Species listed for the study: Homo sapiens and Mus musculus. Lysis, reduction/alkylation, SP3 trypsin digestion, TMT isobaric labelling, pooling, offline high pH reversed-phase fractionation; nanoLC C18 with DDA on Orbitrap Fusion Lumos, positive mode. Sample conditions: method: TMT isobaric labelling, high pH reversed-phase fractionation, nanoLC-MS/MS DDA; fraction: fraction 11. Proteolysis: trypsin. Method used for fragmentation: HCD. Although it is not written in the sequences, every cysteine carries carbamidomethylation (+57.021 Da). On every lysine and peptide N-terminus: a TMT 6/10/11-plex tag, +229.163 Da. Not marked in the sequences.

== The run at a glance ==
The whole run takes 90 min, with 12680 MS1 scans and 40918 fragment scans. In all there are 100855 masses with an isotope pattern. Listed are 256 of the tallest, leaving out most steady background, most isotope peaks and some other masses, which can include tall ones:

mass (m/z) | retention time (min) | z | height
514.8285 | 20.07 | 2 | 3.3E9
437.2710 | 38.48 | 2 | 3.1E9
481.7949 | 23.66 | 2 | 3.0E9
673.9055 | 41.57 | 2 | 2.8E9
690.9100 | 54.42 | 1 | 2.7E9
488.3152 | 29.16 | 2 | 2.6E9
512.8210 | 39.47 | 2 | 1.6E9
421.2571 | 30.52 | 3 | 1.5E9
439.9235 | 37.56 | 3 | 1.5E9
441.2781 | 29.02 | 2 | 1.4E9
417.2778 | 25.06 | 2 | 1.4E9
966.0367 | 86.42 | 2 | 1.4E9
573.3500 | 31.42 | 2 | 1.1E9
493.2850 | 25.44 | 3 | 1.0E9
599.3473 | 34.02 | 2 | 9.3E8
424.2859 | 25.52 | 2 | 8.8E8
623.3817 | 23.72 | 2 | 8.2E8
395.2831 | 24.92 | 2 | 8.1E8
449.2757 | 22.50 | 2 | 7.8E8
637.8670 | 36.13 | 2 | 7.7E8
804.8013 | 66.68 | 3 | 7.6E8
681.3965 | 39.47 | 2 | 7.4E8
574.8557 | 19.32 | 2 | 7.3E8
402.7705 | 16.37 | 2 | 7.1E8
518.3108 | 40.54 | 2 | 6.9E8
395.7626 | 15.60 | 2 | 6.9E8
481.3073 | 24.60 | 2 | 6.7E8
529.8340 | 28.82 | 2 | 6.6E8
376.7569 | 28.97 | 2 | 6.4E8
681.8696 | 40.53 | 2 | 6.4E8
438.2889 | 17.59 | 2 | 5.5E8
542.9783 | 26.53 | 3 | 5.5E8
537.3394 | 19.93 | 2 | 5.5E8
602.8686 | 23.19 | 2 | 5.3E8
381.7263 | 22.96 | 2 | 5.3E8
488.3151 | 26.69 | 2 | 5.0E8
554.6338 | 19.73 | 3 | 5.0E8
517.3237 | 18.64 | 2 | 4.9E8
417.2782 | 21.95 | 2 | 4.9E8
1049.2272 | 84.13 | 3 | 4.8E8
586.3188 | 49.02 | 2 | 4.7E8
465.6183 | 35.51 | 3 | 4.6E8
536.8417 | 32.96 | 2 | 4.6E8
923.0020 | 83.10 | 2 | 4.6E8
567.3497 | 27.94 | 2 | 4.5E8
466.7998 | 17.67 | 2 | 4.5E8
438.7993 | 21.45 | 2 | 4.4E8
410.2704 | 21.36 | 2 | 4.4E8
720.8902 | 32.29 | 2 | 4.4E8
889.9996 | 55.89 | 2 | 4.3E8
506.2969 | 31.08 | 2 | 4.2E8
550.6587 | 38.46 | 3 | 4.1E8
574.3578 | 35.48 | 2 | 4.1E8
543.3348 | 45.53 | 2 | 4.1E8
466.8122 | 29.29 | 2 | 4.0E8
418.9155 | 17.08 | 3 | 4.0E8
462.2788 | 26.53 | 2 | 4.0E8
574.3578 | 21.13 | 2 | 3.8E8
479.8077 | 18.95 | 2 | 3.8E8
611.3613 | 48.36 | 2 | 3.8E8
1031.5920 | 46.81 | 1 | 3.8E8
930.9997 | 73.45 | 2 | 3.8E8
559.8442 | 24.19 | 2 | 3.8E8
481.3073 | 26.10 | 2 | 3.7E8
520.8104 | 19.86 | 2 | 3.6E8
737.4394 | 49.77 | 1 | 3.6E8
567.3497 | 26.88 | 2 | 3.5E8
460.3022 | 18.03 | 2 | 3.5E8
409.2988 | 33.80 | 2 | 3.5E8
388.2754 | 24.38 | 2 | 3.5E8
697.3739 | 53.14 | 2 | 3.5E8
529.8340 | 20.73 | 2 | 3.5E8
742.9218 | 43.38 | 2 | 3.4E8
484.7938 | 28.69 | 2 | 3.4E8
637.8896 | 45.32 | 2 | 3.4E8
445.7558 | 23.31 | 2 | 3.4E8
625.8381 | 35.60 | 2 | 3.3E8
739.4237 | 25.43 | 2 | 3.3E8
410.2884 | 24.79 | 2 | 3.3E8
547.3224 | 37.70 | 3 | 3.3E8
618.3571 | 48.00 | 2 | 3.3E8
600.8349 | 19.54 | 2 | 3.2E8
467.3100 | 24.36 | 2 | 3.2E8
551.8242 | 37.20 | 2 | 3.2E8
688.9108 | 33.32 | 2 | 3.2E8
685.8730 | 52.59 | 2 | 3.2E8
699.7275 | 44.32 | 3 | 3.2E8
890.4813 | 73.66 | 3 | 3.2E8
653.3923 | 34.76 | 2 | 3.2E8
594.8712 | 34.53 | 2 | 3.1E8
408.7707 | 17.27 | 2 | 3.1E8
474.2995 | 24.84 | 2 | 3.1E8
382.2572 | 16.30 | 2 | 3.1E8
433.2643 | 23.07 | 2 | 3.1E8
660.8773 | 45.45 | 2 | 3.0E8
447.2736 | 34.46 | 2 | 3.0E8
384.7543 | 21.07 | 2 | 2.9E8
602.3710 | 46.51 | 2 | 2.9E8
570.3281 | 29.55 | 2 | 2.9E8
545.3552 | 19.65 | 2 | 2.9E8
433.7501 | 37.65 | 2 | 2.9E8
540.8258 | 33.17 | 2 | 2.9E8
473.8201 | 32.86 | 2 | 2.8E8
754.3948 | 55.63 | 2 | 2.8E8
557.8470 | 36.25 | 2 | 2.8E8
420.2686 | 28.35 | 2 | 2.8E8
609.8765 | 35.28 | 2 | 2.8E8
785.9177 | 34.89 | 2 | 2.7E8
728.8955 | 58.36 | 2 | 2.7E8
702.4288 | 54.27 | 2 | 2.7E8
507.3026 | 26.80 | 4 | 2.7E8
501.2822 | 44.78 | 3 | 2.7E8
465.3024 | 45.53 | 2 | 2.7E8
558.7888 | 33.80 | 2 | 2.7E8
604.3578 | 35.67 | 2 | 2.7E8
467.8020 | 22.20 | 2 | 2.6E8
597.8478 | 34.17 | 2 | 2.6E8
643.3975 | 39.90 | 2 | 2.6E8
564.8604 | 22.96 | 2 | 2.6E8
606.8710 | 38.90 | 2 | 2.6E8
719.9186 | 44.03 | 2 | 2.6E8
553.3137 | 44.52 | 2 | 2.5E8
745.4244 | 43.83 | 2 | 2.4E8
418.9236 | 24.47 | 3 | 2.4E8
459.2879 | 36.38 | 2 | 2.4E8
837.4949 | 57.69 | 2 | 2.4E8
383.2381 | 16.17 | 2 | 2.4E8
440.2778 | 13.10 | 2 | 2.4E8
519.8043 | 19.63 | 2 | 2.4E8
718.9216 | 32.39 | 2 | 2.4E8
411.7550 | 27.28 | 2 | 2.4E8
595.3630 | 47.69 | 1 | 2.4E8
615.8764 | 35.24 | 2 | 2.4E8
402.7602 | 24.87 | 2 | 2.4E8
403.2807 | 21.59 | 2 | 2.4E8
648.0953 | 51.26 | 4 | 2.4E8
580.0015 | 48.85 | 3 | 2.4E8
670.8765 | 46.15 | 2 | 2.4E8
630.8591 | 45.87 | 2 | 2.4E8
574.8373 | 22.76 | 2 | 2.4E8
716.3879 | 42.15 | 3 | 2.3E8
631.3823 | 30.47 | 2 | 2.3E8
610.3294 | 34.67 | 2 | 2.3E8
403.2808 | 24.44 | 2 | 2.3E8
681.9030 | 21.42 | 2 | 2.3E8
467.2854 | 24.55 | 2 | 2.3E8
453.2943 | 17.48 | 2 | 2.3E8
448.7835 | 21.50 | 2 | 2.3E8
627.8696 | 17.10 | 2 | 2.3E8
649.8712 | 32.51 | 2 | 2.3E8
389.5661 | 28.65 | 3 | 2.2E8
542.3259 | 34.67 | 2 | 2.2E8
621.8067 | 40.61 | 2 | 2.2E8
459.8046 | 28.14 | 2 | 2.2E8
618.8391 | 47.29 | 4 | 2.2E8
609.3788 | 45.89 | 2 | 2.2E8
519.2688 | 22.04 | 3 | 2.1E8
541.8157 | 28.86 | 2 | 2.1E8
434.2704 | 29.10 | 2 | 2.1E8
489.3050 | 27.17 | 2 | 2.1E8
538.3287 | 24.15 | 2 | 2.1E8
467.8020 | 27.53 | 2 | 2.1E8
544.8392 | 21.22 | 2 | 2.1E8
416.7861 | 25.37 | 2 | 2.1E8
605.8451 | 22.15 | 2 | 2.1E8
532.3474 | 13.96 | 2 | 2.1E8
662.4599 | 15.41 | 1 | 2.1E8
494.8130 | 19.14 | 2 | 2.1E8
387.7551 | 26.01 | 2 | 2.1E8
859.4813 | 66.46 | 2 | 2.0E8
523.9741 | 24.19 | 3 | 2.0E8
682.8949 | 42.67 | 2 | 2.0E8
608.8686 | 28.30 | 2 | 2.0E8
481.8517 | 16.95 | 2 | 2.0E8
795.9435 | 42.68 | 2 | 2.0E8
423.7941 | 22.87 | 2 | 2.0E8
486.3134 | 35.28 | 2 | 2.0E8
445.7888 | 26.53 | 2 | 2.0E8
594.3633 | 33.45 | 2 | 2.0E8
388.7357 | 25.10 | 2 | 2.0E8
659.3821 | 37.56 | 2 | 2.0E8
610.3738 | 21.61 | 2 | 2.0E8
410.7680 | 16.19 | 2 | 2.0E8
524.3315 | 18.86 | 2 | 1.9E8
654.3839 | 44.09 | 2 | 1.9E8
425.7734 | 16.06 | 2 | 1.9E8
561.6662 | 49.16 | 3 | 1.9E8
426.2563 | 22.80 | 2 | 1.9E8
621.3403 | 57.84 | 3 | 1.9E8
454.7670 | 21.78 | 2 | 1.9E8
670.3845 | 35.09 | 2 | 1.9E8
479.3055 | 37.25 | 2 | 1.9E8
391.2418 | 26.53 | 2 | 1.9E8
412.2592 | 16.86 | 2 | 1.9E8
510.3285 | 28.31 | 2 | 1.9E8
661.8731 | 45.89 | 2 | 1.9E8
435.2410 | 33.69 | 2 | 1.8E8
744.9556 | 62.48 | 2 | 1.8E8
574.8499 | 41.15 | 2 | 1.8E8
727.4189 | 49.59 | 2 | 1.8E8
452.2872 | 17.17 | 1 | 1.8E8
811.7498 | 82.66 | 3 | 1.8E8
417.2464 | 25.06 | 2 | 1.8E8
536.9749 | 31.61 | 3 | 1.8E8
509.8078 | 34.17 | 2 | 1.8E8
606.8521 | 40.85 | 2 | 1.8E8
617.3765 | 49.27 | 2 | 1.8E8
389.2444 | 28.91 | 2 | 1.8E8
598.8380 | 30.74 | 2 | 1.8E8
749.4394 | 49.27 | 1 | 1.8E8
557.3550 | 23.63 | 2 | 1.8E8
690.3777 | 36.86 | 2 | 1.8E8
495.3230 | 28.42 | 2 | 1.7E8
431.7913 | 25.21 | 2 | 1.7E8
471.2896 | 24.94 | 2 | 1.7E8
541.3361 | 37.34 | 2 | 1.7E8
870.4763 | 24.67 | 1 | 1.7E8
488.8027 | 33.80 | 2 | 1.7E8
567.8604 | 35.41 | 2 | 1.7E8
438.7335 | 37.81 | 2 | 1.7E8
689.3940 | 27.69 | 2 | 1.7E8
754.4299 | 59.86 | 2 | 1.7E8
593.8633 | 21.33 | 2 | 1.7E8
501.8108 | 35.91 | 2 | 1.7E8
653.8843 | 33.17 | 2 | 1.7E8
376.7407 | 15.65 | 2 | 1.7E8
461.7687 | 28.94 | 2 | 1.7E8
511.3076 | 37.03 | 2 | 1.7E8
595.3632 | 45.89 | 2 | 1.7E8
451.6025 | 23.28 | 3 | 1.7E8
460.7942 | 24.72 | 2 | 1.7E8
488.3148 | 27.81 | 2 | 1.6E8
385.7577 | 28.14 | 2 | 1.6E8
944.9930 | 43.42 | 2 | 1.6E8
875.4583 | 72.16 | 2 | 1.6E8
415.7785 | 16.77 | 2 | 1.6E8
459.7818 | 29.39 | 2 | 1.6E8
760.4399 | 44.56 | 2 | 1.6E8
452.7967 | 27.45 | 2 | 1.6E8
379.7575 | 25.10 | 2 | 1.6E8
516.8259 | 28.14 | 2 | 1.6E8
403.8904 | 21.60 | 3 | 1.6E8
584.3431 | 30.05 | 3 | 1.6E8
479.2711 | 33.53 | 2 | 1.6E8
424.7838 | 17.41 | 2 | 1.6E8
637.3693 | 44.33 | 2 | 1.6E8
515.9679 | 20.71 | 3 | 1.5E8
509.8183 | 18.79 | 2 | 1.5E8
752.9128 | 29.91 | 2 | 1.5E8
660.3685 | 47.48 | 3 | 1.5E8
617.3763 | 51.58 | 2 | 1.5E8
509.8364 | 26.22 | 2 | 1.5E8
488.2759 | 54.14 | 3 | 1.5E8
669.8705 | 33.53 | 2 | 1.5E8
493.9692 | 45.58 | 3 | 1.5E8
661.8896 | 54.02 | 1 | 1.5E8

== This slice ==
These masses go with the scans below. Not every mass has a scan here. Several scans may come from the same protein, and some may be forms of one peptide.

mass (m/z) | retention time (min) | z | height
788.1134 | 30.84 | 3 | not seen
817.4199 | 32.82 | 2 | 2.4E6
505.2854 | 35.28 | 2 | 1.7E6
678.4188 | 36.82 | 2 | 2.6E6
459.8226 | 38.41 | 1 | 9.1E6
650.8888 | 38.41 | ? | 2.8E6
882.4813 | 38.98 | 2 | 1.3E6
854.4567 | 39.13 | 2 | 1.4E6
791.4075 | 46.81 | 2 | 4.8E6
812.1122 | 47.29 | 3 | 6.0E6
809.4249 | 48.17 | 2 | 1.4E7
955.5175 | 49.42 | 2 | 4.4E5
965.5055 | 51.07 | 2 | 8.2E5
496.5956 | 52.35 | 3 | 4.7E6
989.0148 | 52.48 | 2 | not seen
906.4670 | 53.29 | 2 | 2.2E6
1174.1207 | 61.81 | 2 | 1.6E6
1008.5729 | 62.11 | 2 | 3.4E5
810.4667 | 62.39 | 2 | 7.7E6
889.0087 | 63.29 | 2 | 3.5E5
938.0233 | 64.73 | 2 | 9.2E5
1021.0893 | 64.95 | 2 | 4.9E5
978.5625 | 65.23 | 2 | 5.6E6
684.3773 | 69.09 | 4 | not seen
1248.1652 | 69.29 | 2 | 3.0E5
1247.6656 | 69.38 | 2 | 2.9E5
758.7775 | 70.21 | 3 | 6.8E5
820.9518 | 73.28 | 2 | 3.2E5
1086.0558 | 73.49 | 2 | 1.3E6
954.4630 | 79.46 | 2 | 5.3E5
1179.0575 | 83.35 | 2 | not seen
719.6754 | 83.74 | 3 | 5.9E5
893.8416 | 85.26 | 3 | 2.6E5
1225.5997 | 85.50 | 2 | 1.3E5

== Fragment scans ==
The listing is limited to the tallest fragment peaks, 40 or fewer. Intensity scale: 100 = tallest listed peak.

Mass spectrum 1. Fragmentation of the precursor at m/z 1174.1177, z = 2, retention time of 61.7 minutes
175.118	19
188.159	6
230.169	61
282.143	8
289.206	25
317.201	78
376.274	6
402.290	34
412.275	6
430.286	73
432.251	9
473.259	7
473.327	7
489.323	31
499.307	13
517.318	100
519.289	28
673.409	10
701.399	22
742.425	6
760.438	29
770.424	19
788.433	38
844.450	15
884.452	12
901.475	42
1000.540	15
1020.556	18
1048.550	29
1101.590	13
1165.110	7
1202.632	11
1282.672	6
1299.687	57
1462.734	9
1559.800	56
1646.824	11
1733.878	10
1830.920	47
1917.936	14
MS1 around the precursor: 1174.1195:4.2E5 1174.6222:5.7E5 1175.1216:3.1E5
Candidates, best first:
1. SLSPSSPYPTTVGPVESSGLR: 99%
Protein: Transmembrane protein 209 (Tmem209, Q8BRG8)
Interpreted peaks:
ion	m/z
y1	175.12
y4	432.25
y5	519.29
y8	844.45
y9	901.48
y10	1000.54
y11	1101.59
y12	1202.63
y13	1299.69
y14	1462.73
y15	1559.80
y16	1646.82
y17	1733.88
y18	1830.92
y19	1917.94
b1	317.20
b2	430.29
b3	517.32
b5	701.40
b6	788.43
b8	1048.55
y9-NH3	884.45
y13-NH3	1282.67
b2-H2O	412.28
b3-H2O	499.31
b6-H2O	770.42
a1	289.21
a2	402.29
a3	489.32
a5	673.41
a6	760.44
a8	1020.56
prec-H2O^2	1165.11
cleaved tag	230.17

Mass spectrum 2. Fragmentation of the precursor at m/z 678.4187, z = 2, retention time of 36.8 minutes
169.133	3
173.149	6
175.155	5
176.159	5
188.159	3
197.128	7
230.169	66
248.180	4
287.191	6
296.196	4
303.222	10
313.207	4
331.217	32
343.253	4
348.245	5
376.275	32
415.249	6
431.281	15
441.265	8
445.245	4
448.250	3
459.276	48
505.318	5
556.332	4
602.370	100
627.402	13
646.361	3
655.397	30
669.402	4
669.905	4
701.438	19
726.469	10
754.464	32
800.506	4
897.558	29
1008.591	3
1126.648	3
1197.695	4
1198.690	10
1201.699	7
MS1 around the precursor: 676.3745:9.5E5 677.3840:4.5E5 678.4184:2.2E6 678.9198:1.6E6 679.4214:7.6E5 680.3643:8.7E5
Candidates, best first:
1. TQPVVPEK: 99%
Protein: WASH complex subunit 2 (Washc2, Q6PGL7)
Interpreted peaks:
ion	m/z
y1	376.28
y2	505.32
y3	602.37
y4	701.44
y5	800.51
y6	897.56
b1	331.22
b2	459.28
b3	556.33
b4	655.40
b5	754.46
y7-NH3	1008.59
b2-H2O	441.27
a1	303.22
a2	431.28
a4	627.40
a5	726.47
prec-NH3^2	669.91
internal PV-CO	169.13
internal PV	197.13
internal PVV	296.20
cleaved tag	230.17

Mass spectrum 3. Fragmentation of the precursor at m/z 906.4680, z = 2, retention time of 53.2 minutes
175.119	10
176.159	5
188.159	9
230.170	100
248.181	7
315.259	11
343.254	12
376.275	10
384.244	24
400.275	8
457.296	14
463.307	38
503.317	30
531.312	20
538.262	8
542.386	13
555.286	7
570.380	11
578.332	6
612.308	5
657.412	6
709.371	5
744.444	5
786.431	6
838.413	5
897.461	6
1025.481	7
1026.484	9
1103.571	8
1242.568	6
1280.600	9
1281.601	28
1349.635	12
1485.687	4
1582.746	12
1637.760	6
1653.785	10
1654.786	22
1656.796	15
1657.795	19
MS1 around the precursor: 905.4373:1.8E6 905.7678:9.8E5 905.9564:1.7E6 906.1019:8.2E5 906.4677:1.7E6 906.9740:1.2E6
Candidates, best first:
1. LGGISSTEEMDSK: 90%
Protein: E3 ubiquitin-protein ligase BRE1B (Rnf40, Q3U319)
Interpreted peaks:
ion	m/z
y1	376.28
y2	463.31
y3	578.33
y4	709.37
y5	838.41
y9	1242.57
b1	343.25
b2	400.28
b3	457.30
b4	570.38
b5	657.41
b6	744.44
b9	1103.57
b11	1349.64
a1	315.26
a4	542.39
prec-H2O^2	897.46
cleaved tag	230.17

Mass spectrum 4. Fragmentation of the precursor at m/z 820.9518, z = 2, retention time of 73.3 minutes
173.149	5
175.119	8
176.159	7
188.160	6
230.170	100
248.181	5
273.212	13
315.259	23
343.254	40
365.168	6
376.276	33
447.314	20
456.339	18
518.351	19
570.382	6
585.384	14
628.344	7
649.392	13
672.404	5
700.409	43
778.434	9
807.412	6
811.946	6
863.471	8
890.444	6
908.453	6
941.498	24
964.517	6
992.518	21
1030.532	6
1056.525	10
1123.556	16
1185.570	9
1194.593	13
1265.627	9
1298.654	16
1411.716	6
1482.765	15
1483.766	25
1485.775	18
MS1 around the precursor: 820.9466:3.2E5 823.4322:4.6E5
Candidates, best first:
1. LLEDYEMAAK: 99%
Protein: N-alpha-acetyltransferase 15, NatA auxiliary subunit (Naa15, Q80UM3)
Interpreted peaks:
ion	m/z
y1	376.28
y2	447.31
y3	518.35
y4	649.39
y5	778.43
y6	941.50
y7	1056.53
y8	1185.57
y9	1298.65
b1	343.25
b2	456.34
b3	585.38
b4	700.41
b5	863.47
b6	992.52
b7	1123.56
b8	1194.59
b9	1265.63
a1	315.26
a6	964.52
prec-H2O^2	811.95
cleaved tag	230.17

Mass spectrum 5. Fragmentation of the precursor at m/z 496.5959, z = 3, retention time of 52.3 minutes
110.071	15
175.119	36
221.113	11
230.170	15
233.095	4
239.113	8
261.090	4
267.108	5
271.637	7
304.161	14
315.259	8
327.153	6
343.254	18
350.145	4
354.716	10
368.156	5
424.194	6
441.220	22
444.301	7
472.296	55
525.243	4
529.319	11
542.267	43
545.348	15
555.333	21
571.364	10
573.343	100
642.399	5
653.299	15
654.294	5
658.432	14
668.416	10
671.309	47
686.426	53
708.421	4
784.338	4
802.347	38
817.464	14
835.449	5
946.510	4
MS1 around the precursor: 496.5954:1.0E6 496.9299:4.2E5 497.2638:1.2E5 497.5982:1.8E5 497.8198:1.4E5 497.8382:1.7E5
Candidates, best first:
1. LETLMETHER: 99%
Protein: 3-hydroxy-3-methylglutaryl-coenzyme A reductase (Hmgcr, Q01237)
Interpreted peaks:
ion	m/z
y1	175.12
y2	304.16
y3	441.22
y3^2	221.11
y4	542.27
y4^2	271.64
y5	671.31
y6	802.35
b1	343.25
b2	472.30
b3	573.34
b4	686.43
b5	817.46
b6	946.51
y3-NH3	424.19
y4-NH3	525.24
y5-H2O	653.30
y5-H2O^2	327.15
y6-H2O	784.34
b3-H2O	555.33
b4-H2O	668.42
a1	315.26
a2	444.30
a3	545.35
a4	658.43
internal ME-CO	233.10
internal TH	239.11
internal ME	261.09
internal HE	267.11
internal ETH-H2O	350.15
internal ETH	368.16
H immonium	110.07
cleaved tag	230.17

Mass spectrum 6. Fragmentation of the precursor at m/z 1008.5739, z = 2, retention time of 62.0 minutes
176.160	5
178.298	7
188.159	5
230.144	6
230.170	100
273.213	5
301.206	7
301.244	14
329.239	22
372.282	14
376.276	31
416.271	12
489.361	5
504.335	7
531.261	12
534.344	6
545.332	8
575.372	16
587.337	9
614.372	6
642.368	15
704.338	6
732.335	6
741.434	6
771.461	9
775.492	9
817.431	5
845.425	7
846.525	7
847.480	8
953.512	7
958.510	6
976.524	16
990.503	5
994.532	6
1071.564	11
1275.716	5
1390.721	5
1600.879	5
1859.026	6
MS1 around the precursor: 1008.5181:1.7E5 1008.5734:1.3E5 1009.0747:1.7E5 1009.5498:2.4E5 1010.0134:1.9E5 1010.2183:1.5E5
Candidates, best first:
1. VSPEVGSADVASIAQK: 99%
Protein: WASH complex subunit 2 (Washc2, Q6PGL7)
Interpreted peaks:
ion	m/z
y1	376.28
y2	504.34
y3	575.37
y5	775.49
y6	846.53
y11	1275.72
y14	1600.88
b1	329.24
b2	416.27
b4	642.37
b5	741.43
a1	301.24
a4	614.37
cleaved tag	230.17

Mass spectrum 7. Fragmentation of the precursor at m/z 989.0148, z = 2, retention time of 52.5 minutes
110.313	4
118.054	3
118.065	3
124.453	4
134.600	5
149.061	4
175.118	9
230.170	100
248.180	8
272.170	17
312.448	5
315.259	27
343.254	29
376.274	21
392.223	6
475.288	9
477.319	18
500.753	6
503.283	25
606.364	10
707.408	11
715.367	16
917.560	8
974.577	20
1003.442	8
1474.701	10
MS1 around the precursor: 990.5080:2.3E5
Candidates, best first:
1. ICPDCQGPLTETK: 99%
Protein: Probable proline--tRNA ligase, mitochondrial (Pars2, Q8CFI5)
Interpreted peaks:
ion	m/z
y1	376.27
y2	477.32
y3	606.36
y4	707.41
y6	917.56
y7	974.58
b1	343.25
b2	503.28
b4	715.37
b6	1003.44
a1	315.26
a2	475.29
cleaved tag	230.17

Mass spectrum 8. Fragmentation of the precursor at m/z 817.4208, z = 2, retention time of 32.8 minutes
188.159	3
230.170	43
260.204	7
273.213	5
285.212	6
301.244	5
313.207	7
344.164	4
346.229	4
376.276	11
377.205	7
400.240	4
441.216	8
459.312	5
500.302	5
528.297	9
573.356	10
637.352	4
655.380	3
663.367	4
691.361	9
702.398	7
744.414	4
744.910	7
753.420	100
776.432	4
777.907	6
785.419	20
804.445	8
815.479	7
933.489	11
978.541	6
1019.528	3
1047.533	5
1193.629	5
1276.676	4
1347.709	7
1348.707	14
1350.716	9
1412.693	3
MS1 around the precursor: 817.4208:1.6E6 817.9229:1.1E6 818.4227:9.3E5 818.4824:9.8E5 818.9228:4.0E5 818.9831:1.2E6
Candidates, best first:
1. M(ox)SQYLENM(ox)K: 90%
Protein: NADH-cytochrome b5 reductase 3 (Cyb5r3, Q9DCN2)
Interpreted peaks:
ion	m/z
y1	376.28
y3	637.35
b1	377.21
y2-CH4SO	459.31
y3-CH4SO	573.36
y4-CH4SO	702.40
y5-CH4SO	815.48
y6-CH4SO	978.54
y8-CH4SO	1193.63
b2-CH4SO	400.24
b3-CH4SO	528.30
b4-CH4SO	691.36
b5-CH4SO	804.45
b6-CH4SO	933.49
b7-CH4SO	1047.53
prec-CH4SO^2	785.42
cleaved tag	230.17

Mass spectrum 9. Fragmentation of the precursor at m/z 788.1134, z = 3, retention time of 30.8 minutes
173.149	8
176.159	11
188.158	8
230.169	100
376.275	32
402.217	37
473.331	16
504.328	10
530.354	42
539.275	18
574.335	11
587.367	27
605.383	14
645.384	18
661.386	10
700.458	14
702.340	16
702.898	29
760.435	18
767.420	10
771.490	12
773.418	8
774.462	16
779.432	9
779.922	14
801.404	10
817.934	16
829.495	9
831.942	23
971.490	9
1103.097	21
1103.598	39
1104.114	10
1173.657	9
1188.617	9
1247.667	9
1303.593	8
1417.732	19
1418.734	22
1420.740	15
Candidates, best first:
1. KKDDDDEEIGGPK: 99%
Protein: N-alpha-acetyltransferase 15, NatA auxiliary subunit (Naa15, Q80UM3)
Interpreted peaks:
ion	m/z
y1	376.28
y2	473.33
y3	530.35
y4	587.37
y5	700.46
y6	829.50
y9	1188.62
b5^2	645.38
b6^2	702.90
b7^2	767.42
b8^2	831.94
cleaved tag	230.17

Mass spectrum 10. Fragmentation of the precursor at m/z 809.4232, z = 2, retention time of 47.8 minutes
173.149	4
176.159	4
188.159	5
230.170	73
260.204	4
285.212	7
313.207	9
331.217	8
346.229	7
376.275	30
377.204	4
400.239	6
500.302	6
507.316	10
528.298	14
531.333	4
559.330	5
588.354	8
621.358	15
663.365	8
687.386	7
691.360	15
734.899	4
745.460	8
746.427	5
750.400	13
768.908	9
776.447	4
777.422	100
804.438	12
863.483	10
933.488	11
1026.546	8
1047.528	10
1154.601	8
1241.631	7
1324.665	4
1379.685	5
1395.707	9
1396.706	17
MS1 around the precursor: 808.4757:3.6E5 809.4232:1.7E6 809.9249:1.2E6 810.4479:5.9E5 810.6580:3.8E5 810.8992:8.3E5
Compared with scan 8, this peptide measures about 16.00 Da lighter. The peaks in common include scan 8's b1 and y1. Moved by the same mass: scan 8's y3 to 621.36.
Candidates, best first:
1. M(ox)SQYLENMK: 99%
Protein: NADH-cytochrome b5 reductase 3 (Cyb5r3, Q9DCN2)
Interpreted peaks:
ion	m/z
y1	376.28
y2	507.32
y3	621.36
y4	750.40
y5	863.48
y6	1026.55
y7	1154.60
y8	1241.63
b1	377.20
b2-CH4SO	400.24
b3-CH4SO	528.30
b4-CH4SO	691.36
b5-CH4SO	804.44
b6-CH4SO	933.49
b7-CH4SO	1047.53
prec-CH4SO^2	777.42
cleaved tag	230.17

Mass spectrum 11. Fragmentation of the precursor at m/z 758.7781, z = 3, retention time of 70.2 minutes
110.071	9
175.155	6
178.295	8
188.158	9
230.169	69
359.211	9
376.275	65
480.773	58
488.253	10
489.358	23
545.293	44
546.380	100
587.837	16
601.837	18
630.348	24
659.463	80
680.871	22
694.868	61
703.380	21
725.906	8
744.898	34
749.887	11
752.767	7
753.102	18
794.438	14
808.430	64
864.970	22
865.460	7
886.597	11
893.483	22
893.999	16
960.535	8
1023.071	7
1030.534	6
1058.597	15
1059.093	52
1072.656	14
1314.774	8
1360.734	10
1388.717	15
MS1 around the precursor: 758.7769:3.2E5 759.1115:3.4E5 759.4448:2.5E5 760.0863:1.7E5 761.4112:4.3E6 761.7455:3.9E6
Candidates, best first:
1. EEKDELGEQVLGLK: 99%
Protein: E3 ubiquitin-protein ligase BRE1B (Rnf40, Q3U319)
Interpreted peaks:
ion	m/z
y1	376.28
y2	489.36
y3	546.38
y4	659.46
y6	886.60
y8	1072.66
y10	1314.77
b1	359.21
b2	488.25
b4	960.54
b4^2	480.77
b5^2	545.29
b6^2	601.84
b7^2	630.35
b8	1388.72
b8^2	694.87
b10^2	808.43
b11^2	864.97
b12^2	893.48
b9-H2O^2	749.89
a8	1360.73
prec-H2O^3	752.77
prec-NH3^3	753.10
cleaved tag	230.17

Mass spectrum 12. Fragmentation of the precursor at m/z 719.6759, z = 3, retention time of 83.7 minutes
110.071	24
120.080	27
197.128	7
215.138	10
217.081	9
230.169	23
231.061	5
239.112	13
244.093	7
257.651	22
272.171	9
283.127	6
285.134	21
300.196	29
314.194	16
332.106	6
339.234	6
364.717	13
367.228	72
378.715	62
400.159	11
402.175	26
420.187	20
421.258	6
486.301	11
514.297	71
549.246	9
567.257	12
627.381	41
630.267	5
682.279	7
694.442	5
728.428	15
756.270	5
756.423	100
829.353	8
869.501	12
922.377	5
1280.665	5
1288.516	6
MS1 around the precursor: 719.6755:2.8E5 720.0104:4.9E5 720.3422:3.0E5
Candidates, best first:
1. HFIEITDDQFDFHTY: 95%
2. HFLEITDDQFDFHTY: 5%
Leucine and isoleucine cannot be told apart here.
Protein: N-alpha-acetyltransferase 15, NatA auxiliary subunit (Naa15, Q80UM3) (or a close relative)
Interpreted peaks, assuming the first:
ion	m/z
y2	283.13
y3	420.19
y4	567.26
y5	682.28
y6	829.35
y10	1288.52
b1	367.23
b2	514.30
b2^2	257.65
b3	627.38
b3^2	314.19
b4	756.42
b4^2	378.72
b5	869.50
y3-H2O	402.18
y4-H2O	549.25
a1	339.23
a2	486.30
a4	728.43
internal IT-H2O	197.13
internal IT	215.14
internal TD	217.08
internal DD	231.06
internal HT	239.11
internal DQ	244.09
internal FH	285.13
internal TDD	332.11
internal DFH	400.16
H immonium	110.07
F immonium	120.08
cleaved tag	230.17

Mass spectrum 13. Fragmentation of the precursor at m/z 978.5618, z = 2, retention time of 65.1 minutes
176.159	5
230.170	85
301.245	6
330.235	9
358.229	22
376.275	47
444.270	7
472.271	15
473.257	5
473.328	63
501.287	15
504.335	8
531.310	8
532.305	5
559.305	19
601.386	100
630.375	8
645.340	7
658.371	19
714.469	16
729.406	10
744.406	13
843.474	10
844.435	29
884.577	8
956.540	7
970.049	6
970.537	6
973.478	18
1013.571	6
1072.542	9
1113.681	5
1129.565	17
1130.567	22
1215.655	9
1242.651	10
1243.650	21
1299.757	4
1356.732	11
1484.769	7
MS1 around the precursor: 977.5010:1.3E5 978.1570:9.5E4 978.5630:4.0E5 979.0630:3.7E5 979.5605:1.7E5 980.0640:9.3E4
Candidates, best first:
1. QNSVADEVGLLPQK: 99%
Protein: SUN domain-containing protein 2 (Sun2, Q8BJS4)
Interpreted peaks:
ion	m/z
y1	376.28
y2	504.34
y3	601.39
y4	714.47
y6	884.58
b1	358.23
b2	472.27
b3	559.31
b4	658.37
b5	729.41
b6	844.44
b7	973.48
b8	1072.54
b9	1129.57
b10	1242.65
a1	330.24
a3	531.31
a4	630.38
prec-NH3^2	970.05
cleaved tag	230.17
b9 iso1	1130.57

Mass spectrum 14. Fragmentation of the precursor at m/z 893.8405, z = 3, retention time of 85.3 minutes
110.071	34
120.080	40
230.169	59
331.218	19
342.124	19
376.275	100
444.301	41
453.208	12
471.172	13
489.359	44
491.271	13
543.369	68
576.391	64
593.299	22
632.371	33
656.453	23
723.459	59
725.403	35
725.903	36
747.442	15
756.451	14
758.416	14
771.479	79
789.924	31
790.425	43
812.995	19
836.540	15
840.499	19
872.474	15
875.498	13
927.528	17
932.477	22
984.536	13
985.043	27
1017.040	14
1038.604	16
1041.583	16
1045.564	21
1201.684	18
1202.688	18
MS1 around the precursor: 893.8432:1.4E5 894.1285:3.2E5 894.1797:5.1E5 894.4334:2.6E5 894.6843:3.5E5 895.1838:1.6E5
Candidates, best first:
1. KVEVYADADEILQEEIK: 90%
Protein: E3 ubiquitin-protein ligase BRE1B (Rnf40, Q3U319)
Interpreted peaks:
ion	m/z
y1	376.28
y2	489.36
y4	747.44
y5	875.50
b7^2	632.37
b9^2	725.40
b10^2	789.92
cleaved tag	230.17
b9^2 iso1	725.90
b10^2 iso1	790.43

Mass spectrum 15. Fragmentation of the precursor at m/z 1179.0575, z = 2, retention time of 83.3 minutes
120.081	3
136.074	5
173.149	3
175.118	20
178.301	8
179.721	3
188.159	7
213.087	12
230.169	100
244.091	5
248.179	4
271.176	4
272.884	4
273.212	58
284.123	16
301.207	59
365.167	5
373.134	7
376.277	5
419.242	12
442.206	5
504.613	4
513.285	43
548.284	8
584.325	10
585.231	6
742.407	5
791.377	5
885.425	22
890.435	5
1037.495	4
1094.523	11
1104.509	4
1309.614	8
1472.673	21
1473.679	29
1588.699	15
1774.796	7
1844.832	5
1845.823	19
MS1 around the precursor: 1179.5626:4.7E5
Candidates, best first:
1. APDAWDYSQGFVNEEMIR: 99%
Protein: NADH-cytochrome b5 reductase 3 (Cyb5r3, Q9DCN2)
Interpreted peaks:
ion	m/z
y1	175.12
y3	419.24
y4	548.28
y6	791.38
y7	890.44
y8	1037.50
y9	1094.52
y11	1309.61
y12	1472.67
y15	1844.83
b1	301.21
b3	513.29
b4	584.33
b6	885.43
y2-NH3	271.18
a1	273.21
internal PD	213.09
internal NE	244.09
internal PDA	284.12
internal NEE	373.13
internal PDAWD	585.23
F immonium	120.08
Y immonium	136.07
cleaved tag	230.17
y12 iso1	1473.68

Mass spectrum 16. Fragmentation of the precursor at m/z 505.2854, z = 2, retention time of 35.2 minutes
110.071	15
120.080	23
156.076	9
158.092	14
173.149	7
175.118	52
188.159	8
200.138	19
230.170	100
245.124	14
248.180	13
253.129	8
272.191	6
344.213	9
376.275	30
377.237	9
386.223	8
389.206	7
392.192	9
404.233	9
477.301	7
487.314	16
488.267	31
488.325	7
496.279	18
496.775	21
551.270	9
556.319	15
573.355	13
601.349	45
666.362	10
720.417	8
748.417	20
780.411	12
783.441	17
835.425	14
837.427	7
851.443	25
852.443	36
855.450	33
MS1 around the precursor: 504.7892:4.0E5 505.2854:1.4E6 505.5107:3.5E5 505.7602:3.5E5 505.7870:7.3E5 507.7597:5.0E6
Candidates, best first:
1. NGSLFSR: 98%
Protein: Leucine-rich repeat transmembrane protein FLRT3 (Flrt3, Q8BGT1)
Interpreted peaks:
ion	m/z
y1	175.12
y6	666.36
b1	344.21
b3	488.27
b4	601.35
b5	748.42
y1-NH3	158.09
y2-NH3	245.12
y3-NH3	392.19
a4	573.36
prec-H2O^2	496.28
prec-NH3^2	496.78
F immonium	120.08
cleaved tag	230.17

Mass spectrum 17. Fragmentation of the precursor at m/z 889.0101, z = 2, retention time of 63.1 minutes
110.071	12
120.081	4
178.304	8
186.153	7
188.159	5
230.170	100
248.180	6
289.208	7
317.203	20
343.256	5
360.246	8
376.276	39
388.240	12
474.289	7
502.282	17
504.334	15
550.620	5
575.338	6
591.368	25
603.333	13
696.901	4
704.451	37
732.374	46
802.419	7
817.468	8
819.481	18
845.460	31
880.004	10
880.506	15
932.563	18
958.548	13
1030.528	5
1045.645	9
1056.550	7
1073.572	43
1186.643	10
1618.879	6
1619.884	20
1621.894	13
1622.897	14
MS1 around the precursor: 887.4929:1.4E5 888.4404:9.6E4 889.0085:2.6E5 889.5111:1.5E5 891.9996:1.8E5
Candidates, best first:
1. SANTEILDLSQK: 99%
Protein: Probable proline--tRNA ligase, mitochondrial (Pars2, Q8CFI5)
Interpreted peaks:
ion	m/z
y1	376.28
y2	504.33
y3	591.37
y4	704.45
y5	819.48
y6	932.56
y7	1045.65
b1	317.20
b2	388.24
b3	502.28
b4	603.33
b5	732.37
b6	845.46
b7	958.55
b8	1073.57
b9	1186.64
b8-NH3	1056.55
a1	289.21
a2	360.25
a3	474.29
a4	575.34
a6	817.47
prec-H2O^2	880.00
prec-NH3^2	880.51
cleaved tag	230.17

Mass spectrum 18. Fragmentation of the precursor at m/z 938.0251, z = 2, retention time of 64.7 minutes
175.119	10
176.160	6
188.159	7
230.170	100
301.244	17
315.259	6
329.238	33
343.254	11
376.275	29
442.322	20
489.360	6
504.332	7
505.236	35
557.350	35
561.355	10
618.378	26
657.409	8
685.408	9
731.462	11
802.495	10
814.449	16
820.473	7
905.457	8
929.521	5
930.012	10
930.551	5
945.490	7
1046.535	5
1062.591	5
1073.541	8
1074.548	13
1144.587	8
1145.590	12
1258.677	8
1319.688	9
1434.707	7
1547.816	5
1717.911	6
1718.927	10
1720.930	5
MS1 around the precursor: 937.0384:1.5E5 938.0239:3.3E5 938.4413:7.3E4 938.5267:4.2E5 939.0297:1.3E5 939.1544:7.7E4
Candidates, best first:
1. VIDQEMQAIGGQK: 99%
Protein: Probable proline--tRNA ligase, mitochondrial (Pars2, Q8CFI5)
Interpreted peaks:
ion	m/z
y1	376.28
y2	504.33
y3	561.36
y4	618.38
y5	731.46
y6	802.50
y7	930.55
b1	329.24
b2	442.32
b3	557.35
b4	685.41
b5	814.45
b6	945.49
b7	1073.54
b8	1144.59
a1	301.24
a4	657.41
cleaved tag	230.17

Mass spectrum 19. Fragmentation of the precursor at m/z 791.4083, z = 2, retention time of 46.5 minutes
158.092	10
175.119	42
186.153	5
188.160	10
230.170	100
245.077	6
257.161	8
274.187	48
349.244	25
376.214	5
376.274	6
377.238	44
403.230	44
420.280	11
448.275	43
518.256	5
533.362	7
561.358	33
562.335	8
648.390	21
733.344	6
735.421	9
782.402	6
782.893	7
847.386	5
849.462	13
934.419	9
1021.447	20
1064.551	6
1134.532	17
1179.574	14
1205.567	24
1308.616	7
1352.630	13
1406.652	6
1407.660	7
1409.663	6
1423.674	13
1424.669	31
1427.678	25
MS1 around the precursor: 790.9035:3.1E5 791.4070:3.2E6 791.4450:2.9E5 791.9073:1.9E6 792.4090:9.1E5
Candidates, best first:
1. FALSSNSQDEVR: 99%
Protein: 3-hydroxy-3-methylglutaryl-coenzyme A reductase (Hmgcr, Q01237)
Interpreted peaks:
ion	m/z
y1	175.12
y2	274.19
y3	403.23
y4	518.26
y6	733.34
y7	847.39
y8	934.42
y9	1021.45
y10	1134.53
y11	1205.57
b1	377.24
b2	448.28
b3	561.36
b4	648.39
b5	735.42
b6	849.46
b8	1064.55
b9	1179.57
b10	1308.62
y1-NH3	158.09
y2-NH3	257.16
a1	349.24
a2	420.28
a3	533.36
prec-H2O^2	782.40
prec-NH3^2	782.89
internal DE	245.08
cleaved tag	230.17

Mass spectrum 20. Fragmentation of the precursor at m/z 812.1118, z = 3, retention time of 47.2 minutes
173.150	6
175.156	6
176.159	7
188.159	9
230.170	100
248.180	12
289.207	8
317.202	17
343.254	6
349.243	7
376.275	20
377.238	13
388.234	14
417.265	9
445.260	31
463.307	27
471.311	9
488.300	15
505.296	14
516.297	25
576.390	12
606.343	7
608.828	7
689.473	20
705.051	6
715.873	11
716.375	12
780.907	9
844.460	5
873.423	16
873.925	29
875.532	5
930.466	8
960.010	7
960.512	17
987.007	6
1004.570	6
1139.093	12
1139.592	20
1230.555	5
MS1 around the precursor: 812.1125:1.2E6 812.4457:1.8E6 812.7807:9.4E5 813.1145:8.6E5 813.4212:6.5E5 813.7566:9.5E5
Candidates, best first:
1. SQAPCANKDEADLISK: 99%
Protein: Transmembrane protein 209 (Tmem209, Q8BRG8)
Interpreted peaks:
ion	m/z
y1	376.28
y2	463.31
y3	576.39
y4	689.47
y6	875.53
y7	1004.57
y13^2	960.01
b1	317.20
b2	445.26
b3	516.30
b9^2	715.87
b12^2	873.42
a1	289.21
a2	417.27
a3	488.30
internal NKDE	716.38
cleaved tag	230.17
b12^2 iso1	873.93

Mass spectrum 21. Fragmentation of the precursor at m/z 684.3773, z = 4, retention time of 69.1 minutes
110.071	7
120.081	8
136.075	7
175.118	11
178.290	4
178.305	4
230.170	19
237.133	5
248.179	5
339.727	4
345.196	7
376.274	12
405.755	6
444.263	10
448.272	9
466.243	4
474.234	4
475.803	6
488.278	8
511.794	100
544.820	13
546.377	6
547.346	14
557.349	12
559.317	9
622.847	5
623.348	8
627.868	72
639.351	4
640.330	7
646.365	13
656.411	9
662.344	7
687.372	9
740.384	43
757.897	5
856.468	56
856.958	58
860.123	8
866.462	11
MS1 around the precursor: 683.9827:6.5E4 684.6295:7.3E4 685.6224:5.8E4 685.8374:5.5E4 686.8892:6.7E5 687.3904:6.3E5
Candidates, best first:
1. DVIPRPDPGTSDLREPLPVQFR with an M+1 precursor: 90%
Protein: E3 ubiquitin-protein ligase BRE1B (Rnf40, Q3U319)
Interpreted peaks:
ion	m/z
y1	175.12
y5	646.37
y10^2	627.87
b1	345.20
b2	444.26
b3	557.35
b5^2	405.76
b7^2	511.79
b10^2	639.35
b12^2	740.38
b14-NH3^2	866.46
internal PRPD	466.24
F immonium	120.08
cleaved tag	230.17

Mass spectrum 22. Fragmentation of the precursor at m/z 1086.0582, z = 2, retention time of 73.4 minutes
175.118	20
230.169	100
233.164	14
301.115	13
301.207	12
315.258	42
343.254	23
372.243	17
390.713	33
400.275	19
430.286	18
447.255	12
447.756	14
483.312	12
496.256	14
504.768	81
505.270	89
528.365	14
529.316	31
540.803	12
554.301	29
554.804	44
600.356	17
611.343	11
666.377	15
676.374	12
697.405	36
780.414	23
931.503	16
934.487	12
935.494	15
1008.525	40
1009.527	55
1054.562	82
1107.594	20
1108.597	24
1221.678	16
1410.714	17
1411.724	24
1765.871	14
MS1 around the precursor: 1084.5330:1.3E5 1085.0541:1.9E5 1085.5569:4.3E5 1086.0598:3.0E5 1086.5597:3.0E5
Candidates, best first:
1. IGM(ox)VDYALESGGASVISTR: 90%
Protein: SUN domain-containing protein 2 (Sun2, Q8BJS4)
Interpreted peaks:
ion	m/z
y1	175.12
y10	934.49
y14	1410.71
b1	343.25
b2	400.28
b8	1108.60
b3-CH4SO	483.31
b5-CH4SO	697.41
b7-CH4SO	931.50
a1	315.26
cleaved tag	230.17
y14 iso1	1411.72

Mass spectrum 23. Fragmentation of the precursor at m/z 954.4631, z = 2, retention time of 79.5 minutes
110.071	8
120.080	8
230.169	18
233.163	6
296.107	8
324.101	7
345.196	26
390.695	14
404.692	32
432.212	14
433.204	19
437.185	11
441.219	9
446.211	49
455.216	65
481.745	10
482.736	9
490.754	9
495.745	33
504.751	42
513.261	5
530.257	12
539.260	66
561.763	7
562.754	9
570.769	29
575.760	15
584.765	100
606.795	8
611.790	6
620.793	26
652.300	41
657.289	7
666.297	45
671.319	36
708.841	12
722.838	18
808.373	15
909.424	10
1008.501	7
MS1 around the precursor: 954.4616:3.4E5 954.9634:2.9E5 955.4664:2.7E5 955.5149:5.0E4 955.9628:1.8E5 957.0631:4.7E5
Candidates, best first:
1. DPNDHTVCYLLFAN: 99%
Protein: NADH-cytochrome b5 reductase 3 (Cyb5r3, Q9DCN2)
Interpreted peaks:
ion	m/z
b1	345.20
b4	671.32
b5	808.37
b6	909.42
b7	1008.50
b7^2	504.75
b8^2	584.77
b9^2	666.30
b10^2	722.84
b3-NH3	539.26
b7-H2O^2	495.75
b8-H2O^2	575.76
b9-H2O^2	657.29
internal CY-CO	296.11
internal CY	324.10
internal CYL	437.19
H immonium	110.07
F immonium	120.08
cleaved tag	230.17

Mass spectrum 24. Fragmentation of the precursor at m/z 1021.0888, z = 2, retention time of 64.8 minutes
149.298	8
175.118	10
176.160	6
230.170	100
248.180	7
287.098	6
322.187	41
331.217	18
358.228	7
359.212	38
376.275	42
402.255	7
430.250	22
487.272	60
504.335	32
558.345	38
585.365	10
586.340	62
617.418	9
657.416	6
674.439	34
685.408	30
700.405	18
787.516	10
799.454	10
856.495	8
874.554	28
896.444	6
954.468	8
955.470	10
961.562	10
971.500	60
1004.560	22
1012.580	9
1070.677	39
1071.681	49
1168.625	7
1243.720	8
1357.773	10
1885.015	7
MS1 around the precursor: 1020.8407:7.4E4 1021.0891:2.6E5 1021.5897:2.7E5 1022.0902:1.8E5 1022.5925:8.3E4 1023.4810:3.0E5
Candidates, best first:
1. EAGVVNGDPVSLGIQK: 99%
Protein: Protein CUSTOS (Custos, Q3UY34)
Interpreted peaks:
ion	m/z
y1	376.28
y2	504.34
y3	617.42
y4	674.44
y5	787.52
y6	874.55
y8	1070.68
b1	359.21
b2	430.25
b3	487.27
b4	586.34
b5	685.41
b6	799.45
b8	971.50
y4-NH3	657.42
b8-NH3	954.47
a1	331.22
a2	402.26
a4	558.35
prec-NH3^2	1012.58
internal NGD	287.10
cleaved tag	230.17
y8 iso1	1071.68

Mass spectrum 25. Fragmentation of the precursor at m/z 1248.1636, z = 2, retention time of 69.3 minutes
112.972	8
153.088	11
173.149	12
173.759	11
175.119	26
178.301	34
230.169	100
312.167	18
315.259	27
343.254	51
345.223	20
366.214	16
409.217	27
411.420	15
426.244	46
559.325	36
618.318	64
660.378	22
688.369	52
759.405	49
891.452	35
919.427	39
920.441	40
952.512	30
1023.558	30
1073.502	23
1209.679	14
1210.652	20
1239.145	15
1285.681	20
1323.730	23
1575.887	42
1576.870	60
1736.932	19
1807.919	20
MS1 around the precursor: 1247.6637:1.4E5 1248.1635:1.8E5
Candidates, best first:
1. LSEEACPGVLSVAPTVTQPPGR with an M+1 precursor: 99%
Protein: A-kinase anchor protein 1, mitochondrial (Akap1, O08715)
Interpreted peaks:
ion	m/z
y1	175.12
y4	426.24
y9	952.51
y10	1023.56
y12	1209.68
y16	1575.89
b1	343.25
b3	559.33
b4	688.37
b5	759.41
b6	919.43
b8	1073.50
b10	1285.68
y3-NH3	312.17
y4-NH3	409.22
a1	315.26
a4	660.38
prec-NH3^2	1239.15
cleaved tag	230.17

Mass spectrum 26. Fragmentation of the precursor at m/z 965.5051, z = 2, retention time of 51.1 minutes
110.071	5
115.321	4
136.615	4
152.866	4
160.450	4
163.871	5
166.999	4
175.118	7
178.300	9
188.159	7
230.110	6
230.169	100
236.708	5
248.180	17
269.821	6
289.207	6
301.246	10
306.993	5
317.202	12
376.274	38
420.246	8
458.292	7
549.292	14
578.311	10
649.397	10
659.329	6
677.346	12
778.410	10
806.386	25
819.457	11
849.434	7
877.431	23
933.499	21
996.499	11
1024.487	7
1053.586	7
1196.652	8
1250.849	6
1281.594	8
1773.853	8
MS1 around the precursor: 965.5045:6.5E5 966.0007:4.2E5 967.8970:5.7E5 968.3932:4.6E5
Candidates, best first:
1. SMTQEAFQESSVK: 99%
Protein: SUN domain-containing protein 2 (Sun2, Q8BJS4)
Interpreted peaks:
ion	m/z
y1	376.27
y4	649.40
y7	1053.59
b1	317.20
b3	549.29
b4	677.35
b5	806.39
b6	877.43
b7	1024.49
b9	1281.59
b4-H2O	659.33
a1	289.21
a2	420.25
a6	849.43
a7	996.50
cleaved tag	230.17

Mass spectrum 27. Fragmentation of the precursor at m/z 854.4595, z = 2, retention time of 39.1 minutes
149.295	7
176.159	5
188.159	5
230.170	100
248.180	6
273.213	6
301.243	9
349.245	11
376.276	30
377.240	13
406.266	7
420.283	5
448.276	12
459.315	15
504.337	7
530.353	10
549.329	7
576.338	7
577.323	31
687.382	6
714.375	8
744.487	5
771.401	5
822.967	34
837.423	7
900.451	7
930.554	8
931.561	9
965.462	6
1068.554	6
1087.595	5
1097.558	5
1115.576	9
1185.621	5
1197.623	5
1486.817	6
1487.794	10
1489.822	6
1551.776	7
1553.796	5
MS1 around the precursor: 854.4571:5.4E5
Candidates, best first:
1. FAEHGETLAM(ox)K: 99%
Protein: N-alpha-acetyltransferase 15, NatA auxiliary subunit (Naa15, Q80UM3) (or a close relative)
Interpreted peaks:
ion	m/z
y1	376.28
b1	377.24
b2	448.28
b3	577.32
b4	714.38
b5	771.40
b6	900.45
b9	1185.62
y2-CH4SO	459.32
y3-CH4SO	530.35
y3-H2O	576.34
y5-CH4SO	744.49
y7-CH4SO	930.55
a1	349.25
a2	420.28
a3	549.33
cleaved tag	230.17
y7-CH4SO iso1	931.56

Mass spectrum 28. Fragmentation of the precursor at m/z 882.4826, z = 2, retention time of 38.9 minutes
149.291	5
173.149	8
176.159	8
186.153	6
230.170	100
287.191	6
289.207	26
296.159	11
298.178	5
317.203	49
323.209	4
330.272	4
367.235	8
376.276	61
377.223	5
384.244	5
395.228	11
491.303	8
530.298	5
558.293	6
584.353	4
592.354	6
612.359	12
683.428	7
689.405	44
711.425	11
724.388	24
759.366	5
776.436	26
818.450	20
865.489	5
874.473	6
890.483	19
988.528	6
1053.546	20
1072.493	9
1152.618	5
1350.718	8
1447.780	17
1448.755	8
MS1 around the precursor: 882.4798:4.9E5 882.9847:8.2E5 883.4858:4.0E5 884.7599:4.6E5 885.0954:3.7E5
Candidates, best first:
1. SPPTVYNSPTDK: 99%
Protein: Transmembrane protein 209 (Tmem209, Q8BRG8)
Interpreted peaks:
ion	m/z
y1	376.28
y2	491.30
y3	592.35
y4	689.41
y5	776.44
y6	890.48
y7	1053.55
y8	1152.62
y10	1350.72
y11	1447.78
y11^2	724.39
b1	317.20
b4	612.36
b5	711.43
b7	988.53
a1	289.21
a5	683.43
internal PPT	296.16
internal PTV	298.18
internal PPTV	395.23
internal PPTVY	558.29
cleaved tag	230.17

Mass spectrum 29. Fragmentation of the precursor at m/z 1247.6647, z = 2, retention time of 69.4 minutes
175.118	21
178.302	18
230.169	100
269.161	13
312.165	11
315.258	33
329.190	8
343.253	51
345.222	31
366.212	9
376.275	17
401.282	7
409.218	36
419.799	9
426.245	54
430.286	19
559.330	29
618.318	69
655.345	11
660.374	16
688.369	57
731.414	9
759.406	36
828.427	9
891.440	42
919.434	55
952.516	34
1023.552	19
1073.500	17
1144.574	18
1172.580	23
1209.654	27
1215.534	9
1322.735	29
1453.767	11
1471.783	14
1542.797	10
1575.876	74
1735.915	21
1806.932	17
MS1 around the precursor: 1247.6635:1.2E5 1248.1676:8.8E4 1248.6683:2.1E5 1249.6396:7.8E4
Candidates, best first:
1. LSEEACPGVLSVAPTVTQPPGR: 99%
Protein: A-kinase anchor protein 1, mitochondrial (Akap1, O08715)
Interpreted peaks:
ion	m/z
y1	175.12
y3	329.19
y4	426.25
y6	655.35
y9	952.52
y10	1023.55
y12	1209.65
y13	1322.74
y16	1575.88
y17	1735.92
y18	1806.93
b1	343.25
b2	430.29
b3	559.33
b4	688.37
b5	759.41
b6	919.43
b8	1073.50
b9	1172.58
b13	1542.80
y3-NH3	312.17
y4-NH3	409.22
b12-H2O	1453.77
a1	315.26
a4	660.37
a5	731.41
a6	891.44
cleaved tag	230.17

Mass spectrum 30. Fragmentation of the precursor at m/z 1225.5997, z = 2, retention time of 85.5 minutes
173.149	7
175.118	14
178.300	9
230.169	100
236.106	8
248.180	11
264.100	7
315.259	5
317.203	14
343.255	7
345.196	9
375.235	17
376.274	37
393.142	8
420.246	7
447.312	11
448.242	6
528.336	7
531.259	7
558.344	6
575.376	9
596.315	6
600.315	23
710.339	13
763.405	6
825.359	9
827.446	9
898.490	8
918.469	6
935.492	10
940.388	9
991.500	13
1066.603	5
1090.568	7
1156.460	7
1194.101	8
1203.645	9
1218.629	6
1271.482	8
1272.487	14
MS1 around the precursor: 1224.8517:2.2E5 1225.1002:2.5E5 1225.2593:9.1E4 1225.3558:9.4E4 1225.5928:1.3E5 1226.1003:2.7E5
Candidates, best first:
1. SMFDDDTDDIFSSGLQAK: 99%
Protein: WASH complex subunit 2 (Washc2, Q6PGL7)
Interpreted peaks:
ion	m/z
y1	376.27
y2	447.31
y3	575.38
y8	1066.60
b1	317.20
b2	448.24
b4	710.34
b5	825.36
b6	940.39
b8	1156.46
b9	1271.48
y3-NH3	558.34
a2	420.25
cleaved tag	230.17

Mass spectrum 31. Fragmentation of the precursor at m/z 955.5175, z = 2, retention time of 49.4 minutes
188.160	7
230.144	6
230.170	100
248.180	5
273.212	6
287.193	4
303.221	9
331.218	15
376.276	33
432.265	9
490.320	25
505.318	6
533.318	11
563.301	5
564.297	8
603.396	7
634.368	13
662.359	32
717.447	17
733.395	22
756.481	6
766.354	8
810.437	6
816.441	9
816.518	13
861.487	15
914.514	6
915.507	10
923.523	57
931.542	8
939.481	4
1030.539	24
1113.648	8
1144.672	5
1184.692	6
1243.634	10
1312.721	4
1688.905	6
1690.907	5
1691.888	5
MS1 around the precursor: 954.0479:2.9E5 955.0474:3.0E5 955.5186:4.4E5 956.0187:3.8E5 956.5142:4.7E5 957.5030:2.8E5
Candidates, best first:
1. TTTEAM(ox)VDVNINK: 99%
Protein: 3-hydroxy-3-methylglutaryl-coenzyme A reductase (Hmgcr, Q01237)
Interpreted peaks:
ion	m/z
y1	376.28
y2	490.32
y3	603.40
y4	717.45
y5	816.52
y6	931.54
b1	331.22
b2	432.27
b3	533.32
b4	662.36
b5	733.40
y6-NH3	914.51
y8-CH4SO	1113.65
y9-CH4SO	1184.69
b10-CH4SO	1243.63
a1	303.22
a3	505.32
prec-CH4SO^2	923.52
cleaved tag	230.17

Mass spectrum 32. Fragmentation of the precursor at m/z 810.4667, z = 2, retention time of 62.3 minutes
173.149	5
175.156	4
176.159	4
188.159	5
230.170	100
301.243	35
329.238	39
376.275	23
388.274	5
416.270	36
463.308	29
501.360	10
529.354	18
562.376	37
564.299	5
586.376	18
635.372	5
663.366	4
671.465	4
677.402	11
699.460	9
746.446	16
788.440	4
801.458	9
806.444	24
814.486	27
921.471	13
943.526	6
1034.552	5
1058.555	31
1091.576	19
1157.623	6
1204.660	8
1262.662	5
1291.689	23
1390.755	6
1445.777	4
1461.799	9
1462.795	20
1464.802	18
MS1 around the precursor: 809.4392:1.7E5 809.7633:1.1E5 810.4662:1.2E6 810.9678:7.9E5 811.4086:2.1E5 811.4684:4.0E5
Candidates, best first:
1. VSLGLDEDVSK: 99%
Protein: 3-hydroxy-3-methylglutaryl-coenzyme A reductase (Hmgcr, Q01237)
Interpreted peaks:
ion	m/z
y1	376.28
y2	463.31
y3	562.38
y4	677.40
y5	806.44
y6	921.47
y7	1034.55
y8	1091.58
y9	1204.66
y10	1291.69
b1	329.24
b2	416.27
b3	529.35
b4	586.38
b5	699.46
b6	814.49
b7	943.53
b8	1058.56
b9	1157.62
y5-H2O	788.44
a1	301.24
a2	388.27
a3	501.36
a5	671.47
prec-H2O^2	801.46
cleaved tag	230.17

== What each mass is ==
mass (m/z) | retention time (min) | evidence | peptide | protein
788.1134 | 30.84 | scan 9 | KKDDDDEEIGGPK | Naa15
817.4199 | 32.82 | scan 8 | M(ox)SQYLENM(ox)K | Cyb5r3
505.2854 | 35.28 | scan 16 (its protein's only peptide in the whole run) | NGSLFSR | Flrt3 (rests on one peptide)
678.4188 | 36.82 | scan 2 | TQPVVPEK | Washc2
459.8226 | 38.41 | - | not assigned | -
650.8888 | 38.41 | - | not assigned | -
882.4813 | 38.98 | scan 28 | SPPTVYNSPTDK | Tmem209
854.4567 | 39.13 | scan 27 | FAEHGETLAM(ox)K | Naa15 (or a close relative)
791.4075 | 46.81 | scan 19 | FALSSNSQDEVR | Hmgcr
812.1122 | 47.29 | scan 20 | SQAPCANKDEADLISK | Tmem209
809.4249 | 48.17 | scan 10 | M(ox)SQYLENMK | Cyb5r3
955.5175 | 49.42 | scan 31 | TTTEAM(ox)VDVNINK | Hmgcr
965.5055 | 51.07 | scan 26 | SMTQEAFQESSVK | Sun2
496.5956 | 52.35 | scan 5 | LETLMETHER | Hmgcr
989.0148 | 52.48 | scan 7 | ICPDCQGPLTETK | Pars2
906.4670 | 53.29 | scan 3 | LGGISSTEEMDSK | Rnf40
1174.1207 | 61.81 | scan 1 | SLSPSSPYPTTVGPVESSGLR | Tmem209
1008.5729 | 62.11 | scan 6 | VSPEVGSADVASIAQK | Washc2
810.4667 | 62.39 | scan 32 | VSLGLDEDVSK | Hmgcr
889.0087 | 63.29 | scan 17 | SANTEILDLSQK | Pars2
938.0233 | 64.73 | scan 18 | VIDQEMQAIGGQK | Pars2
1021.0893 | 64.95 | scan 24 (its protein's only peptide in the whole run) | EAGVVNGDPVSLGIQK | Custos (rests on one peptide)
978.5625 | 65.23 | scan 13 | QNSVADEVGLLPQK | Sun2
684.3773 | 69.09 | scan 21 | DVIPRPDPGTSDLREPLPVQFR with an M+1 precursor | Rnf40
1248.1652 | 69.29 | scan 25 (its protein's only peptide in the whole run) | LSEEACPGVLSVAPTVTQPPGR with an M+1 precursor | Akap1 (rests on one peptide)
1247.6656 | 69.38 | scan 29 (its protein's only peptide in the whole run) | LSEEACPGVLSVAPTVTQPPGR | Akap1 (rests on one peptide)
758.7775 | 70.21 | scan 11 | EEKDELGEQVLGLK | Rnf40
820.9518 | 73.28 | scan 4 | LLEDYEMAAK | Naa15
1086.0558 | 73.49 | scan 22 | IGM(ox)VDYALESGGASVISTR | Sun2
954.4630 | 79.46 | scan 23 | DPNDHTVCYLLFAN | Cyb5r3
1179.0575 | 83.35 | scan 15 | APDAWDYSQGFVNEEMIR | Cyb5r3
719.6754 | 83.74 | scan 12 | HFIEITDDQFDFHTY | Naa15 (or a close relative)
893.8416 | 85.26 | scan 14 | KVEVYADADEILQEEIK | Rnf40
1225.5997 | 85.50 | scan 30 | SMFDDDTDDIFSSGLQAK | Washc2

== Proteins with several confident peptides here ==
- Scans 1, 20 and 28: 3 peptides of Transmembrane protein 209 (Tmem209, Q8BRG8). These scans cover residues 196-216, 221-232 and 297-312 of its 561 residues.
- Scans 2, 6 and 30: 3 peptides of WASH complex subunit 2 (Washc2, Q6PGL7). These scans cover residues 746-761, 889-896 and 1282-1299 of its 1334 residues.
- Scans 3, 11, 14 and 21: 4 peptides of E3 ubiquitin-protein ligase BRE1B (Rnf40, Q3U319). These scans cover residues 38-50, 134-155, 805-818 and 924-940 of its 1001 residues.
- Scans 4, 9, 12 and 27: 4 peptides of N-alpha-acetyltransferase 15, NatA auxiliary subunit (Naa15, Q80UM3). These scans cover residues 42-52, 160-169, 514-528 and 627-639 of its 865 residues. 2 of the peptides could also come from a close relative.
- Scans 5, 19, 31 and 32: 4 peptides of 3-hydroxy-3-methylglutaryl-coenzyme A reductase (Hmgcr, Q01237). These scans cover residues 143-154, 289-299, 480-489 and 722-734 of its 887 residues.
- Scans 7, 17 and 18: 3 peptides of Probable proline--tRNA ligase, mitochondrial (Pars2, Q8CFI5). These scans cover residues 104-116 and 279-303 of its 475 residues.
- Scans 8, 10, 15 and 23: 3 peptides of NADH-cytochrome b5 reductase 3 (Cyb5r3, Q9DCN2). These scans cover residues 127-135, 197-210 and 242-259 of its 301 residues.
- Scans 13, 22 and 26: 3 peptides of SUN domain-containing protein 2 (Sun2, Q8BJS4). These scans cover residues 411-423, 446-459 and 558-576 of its 731 residues.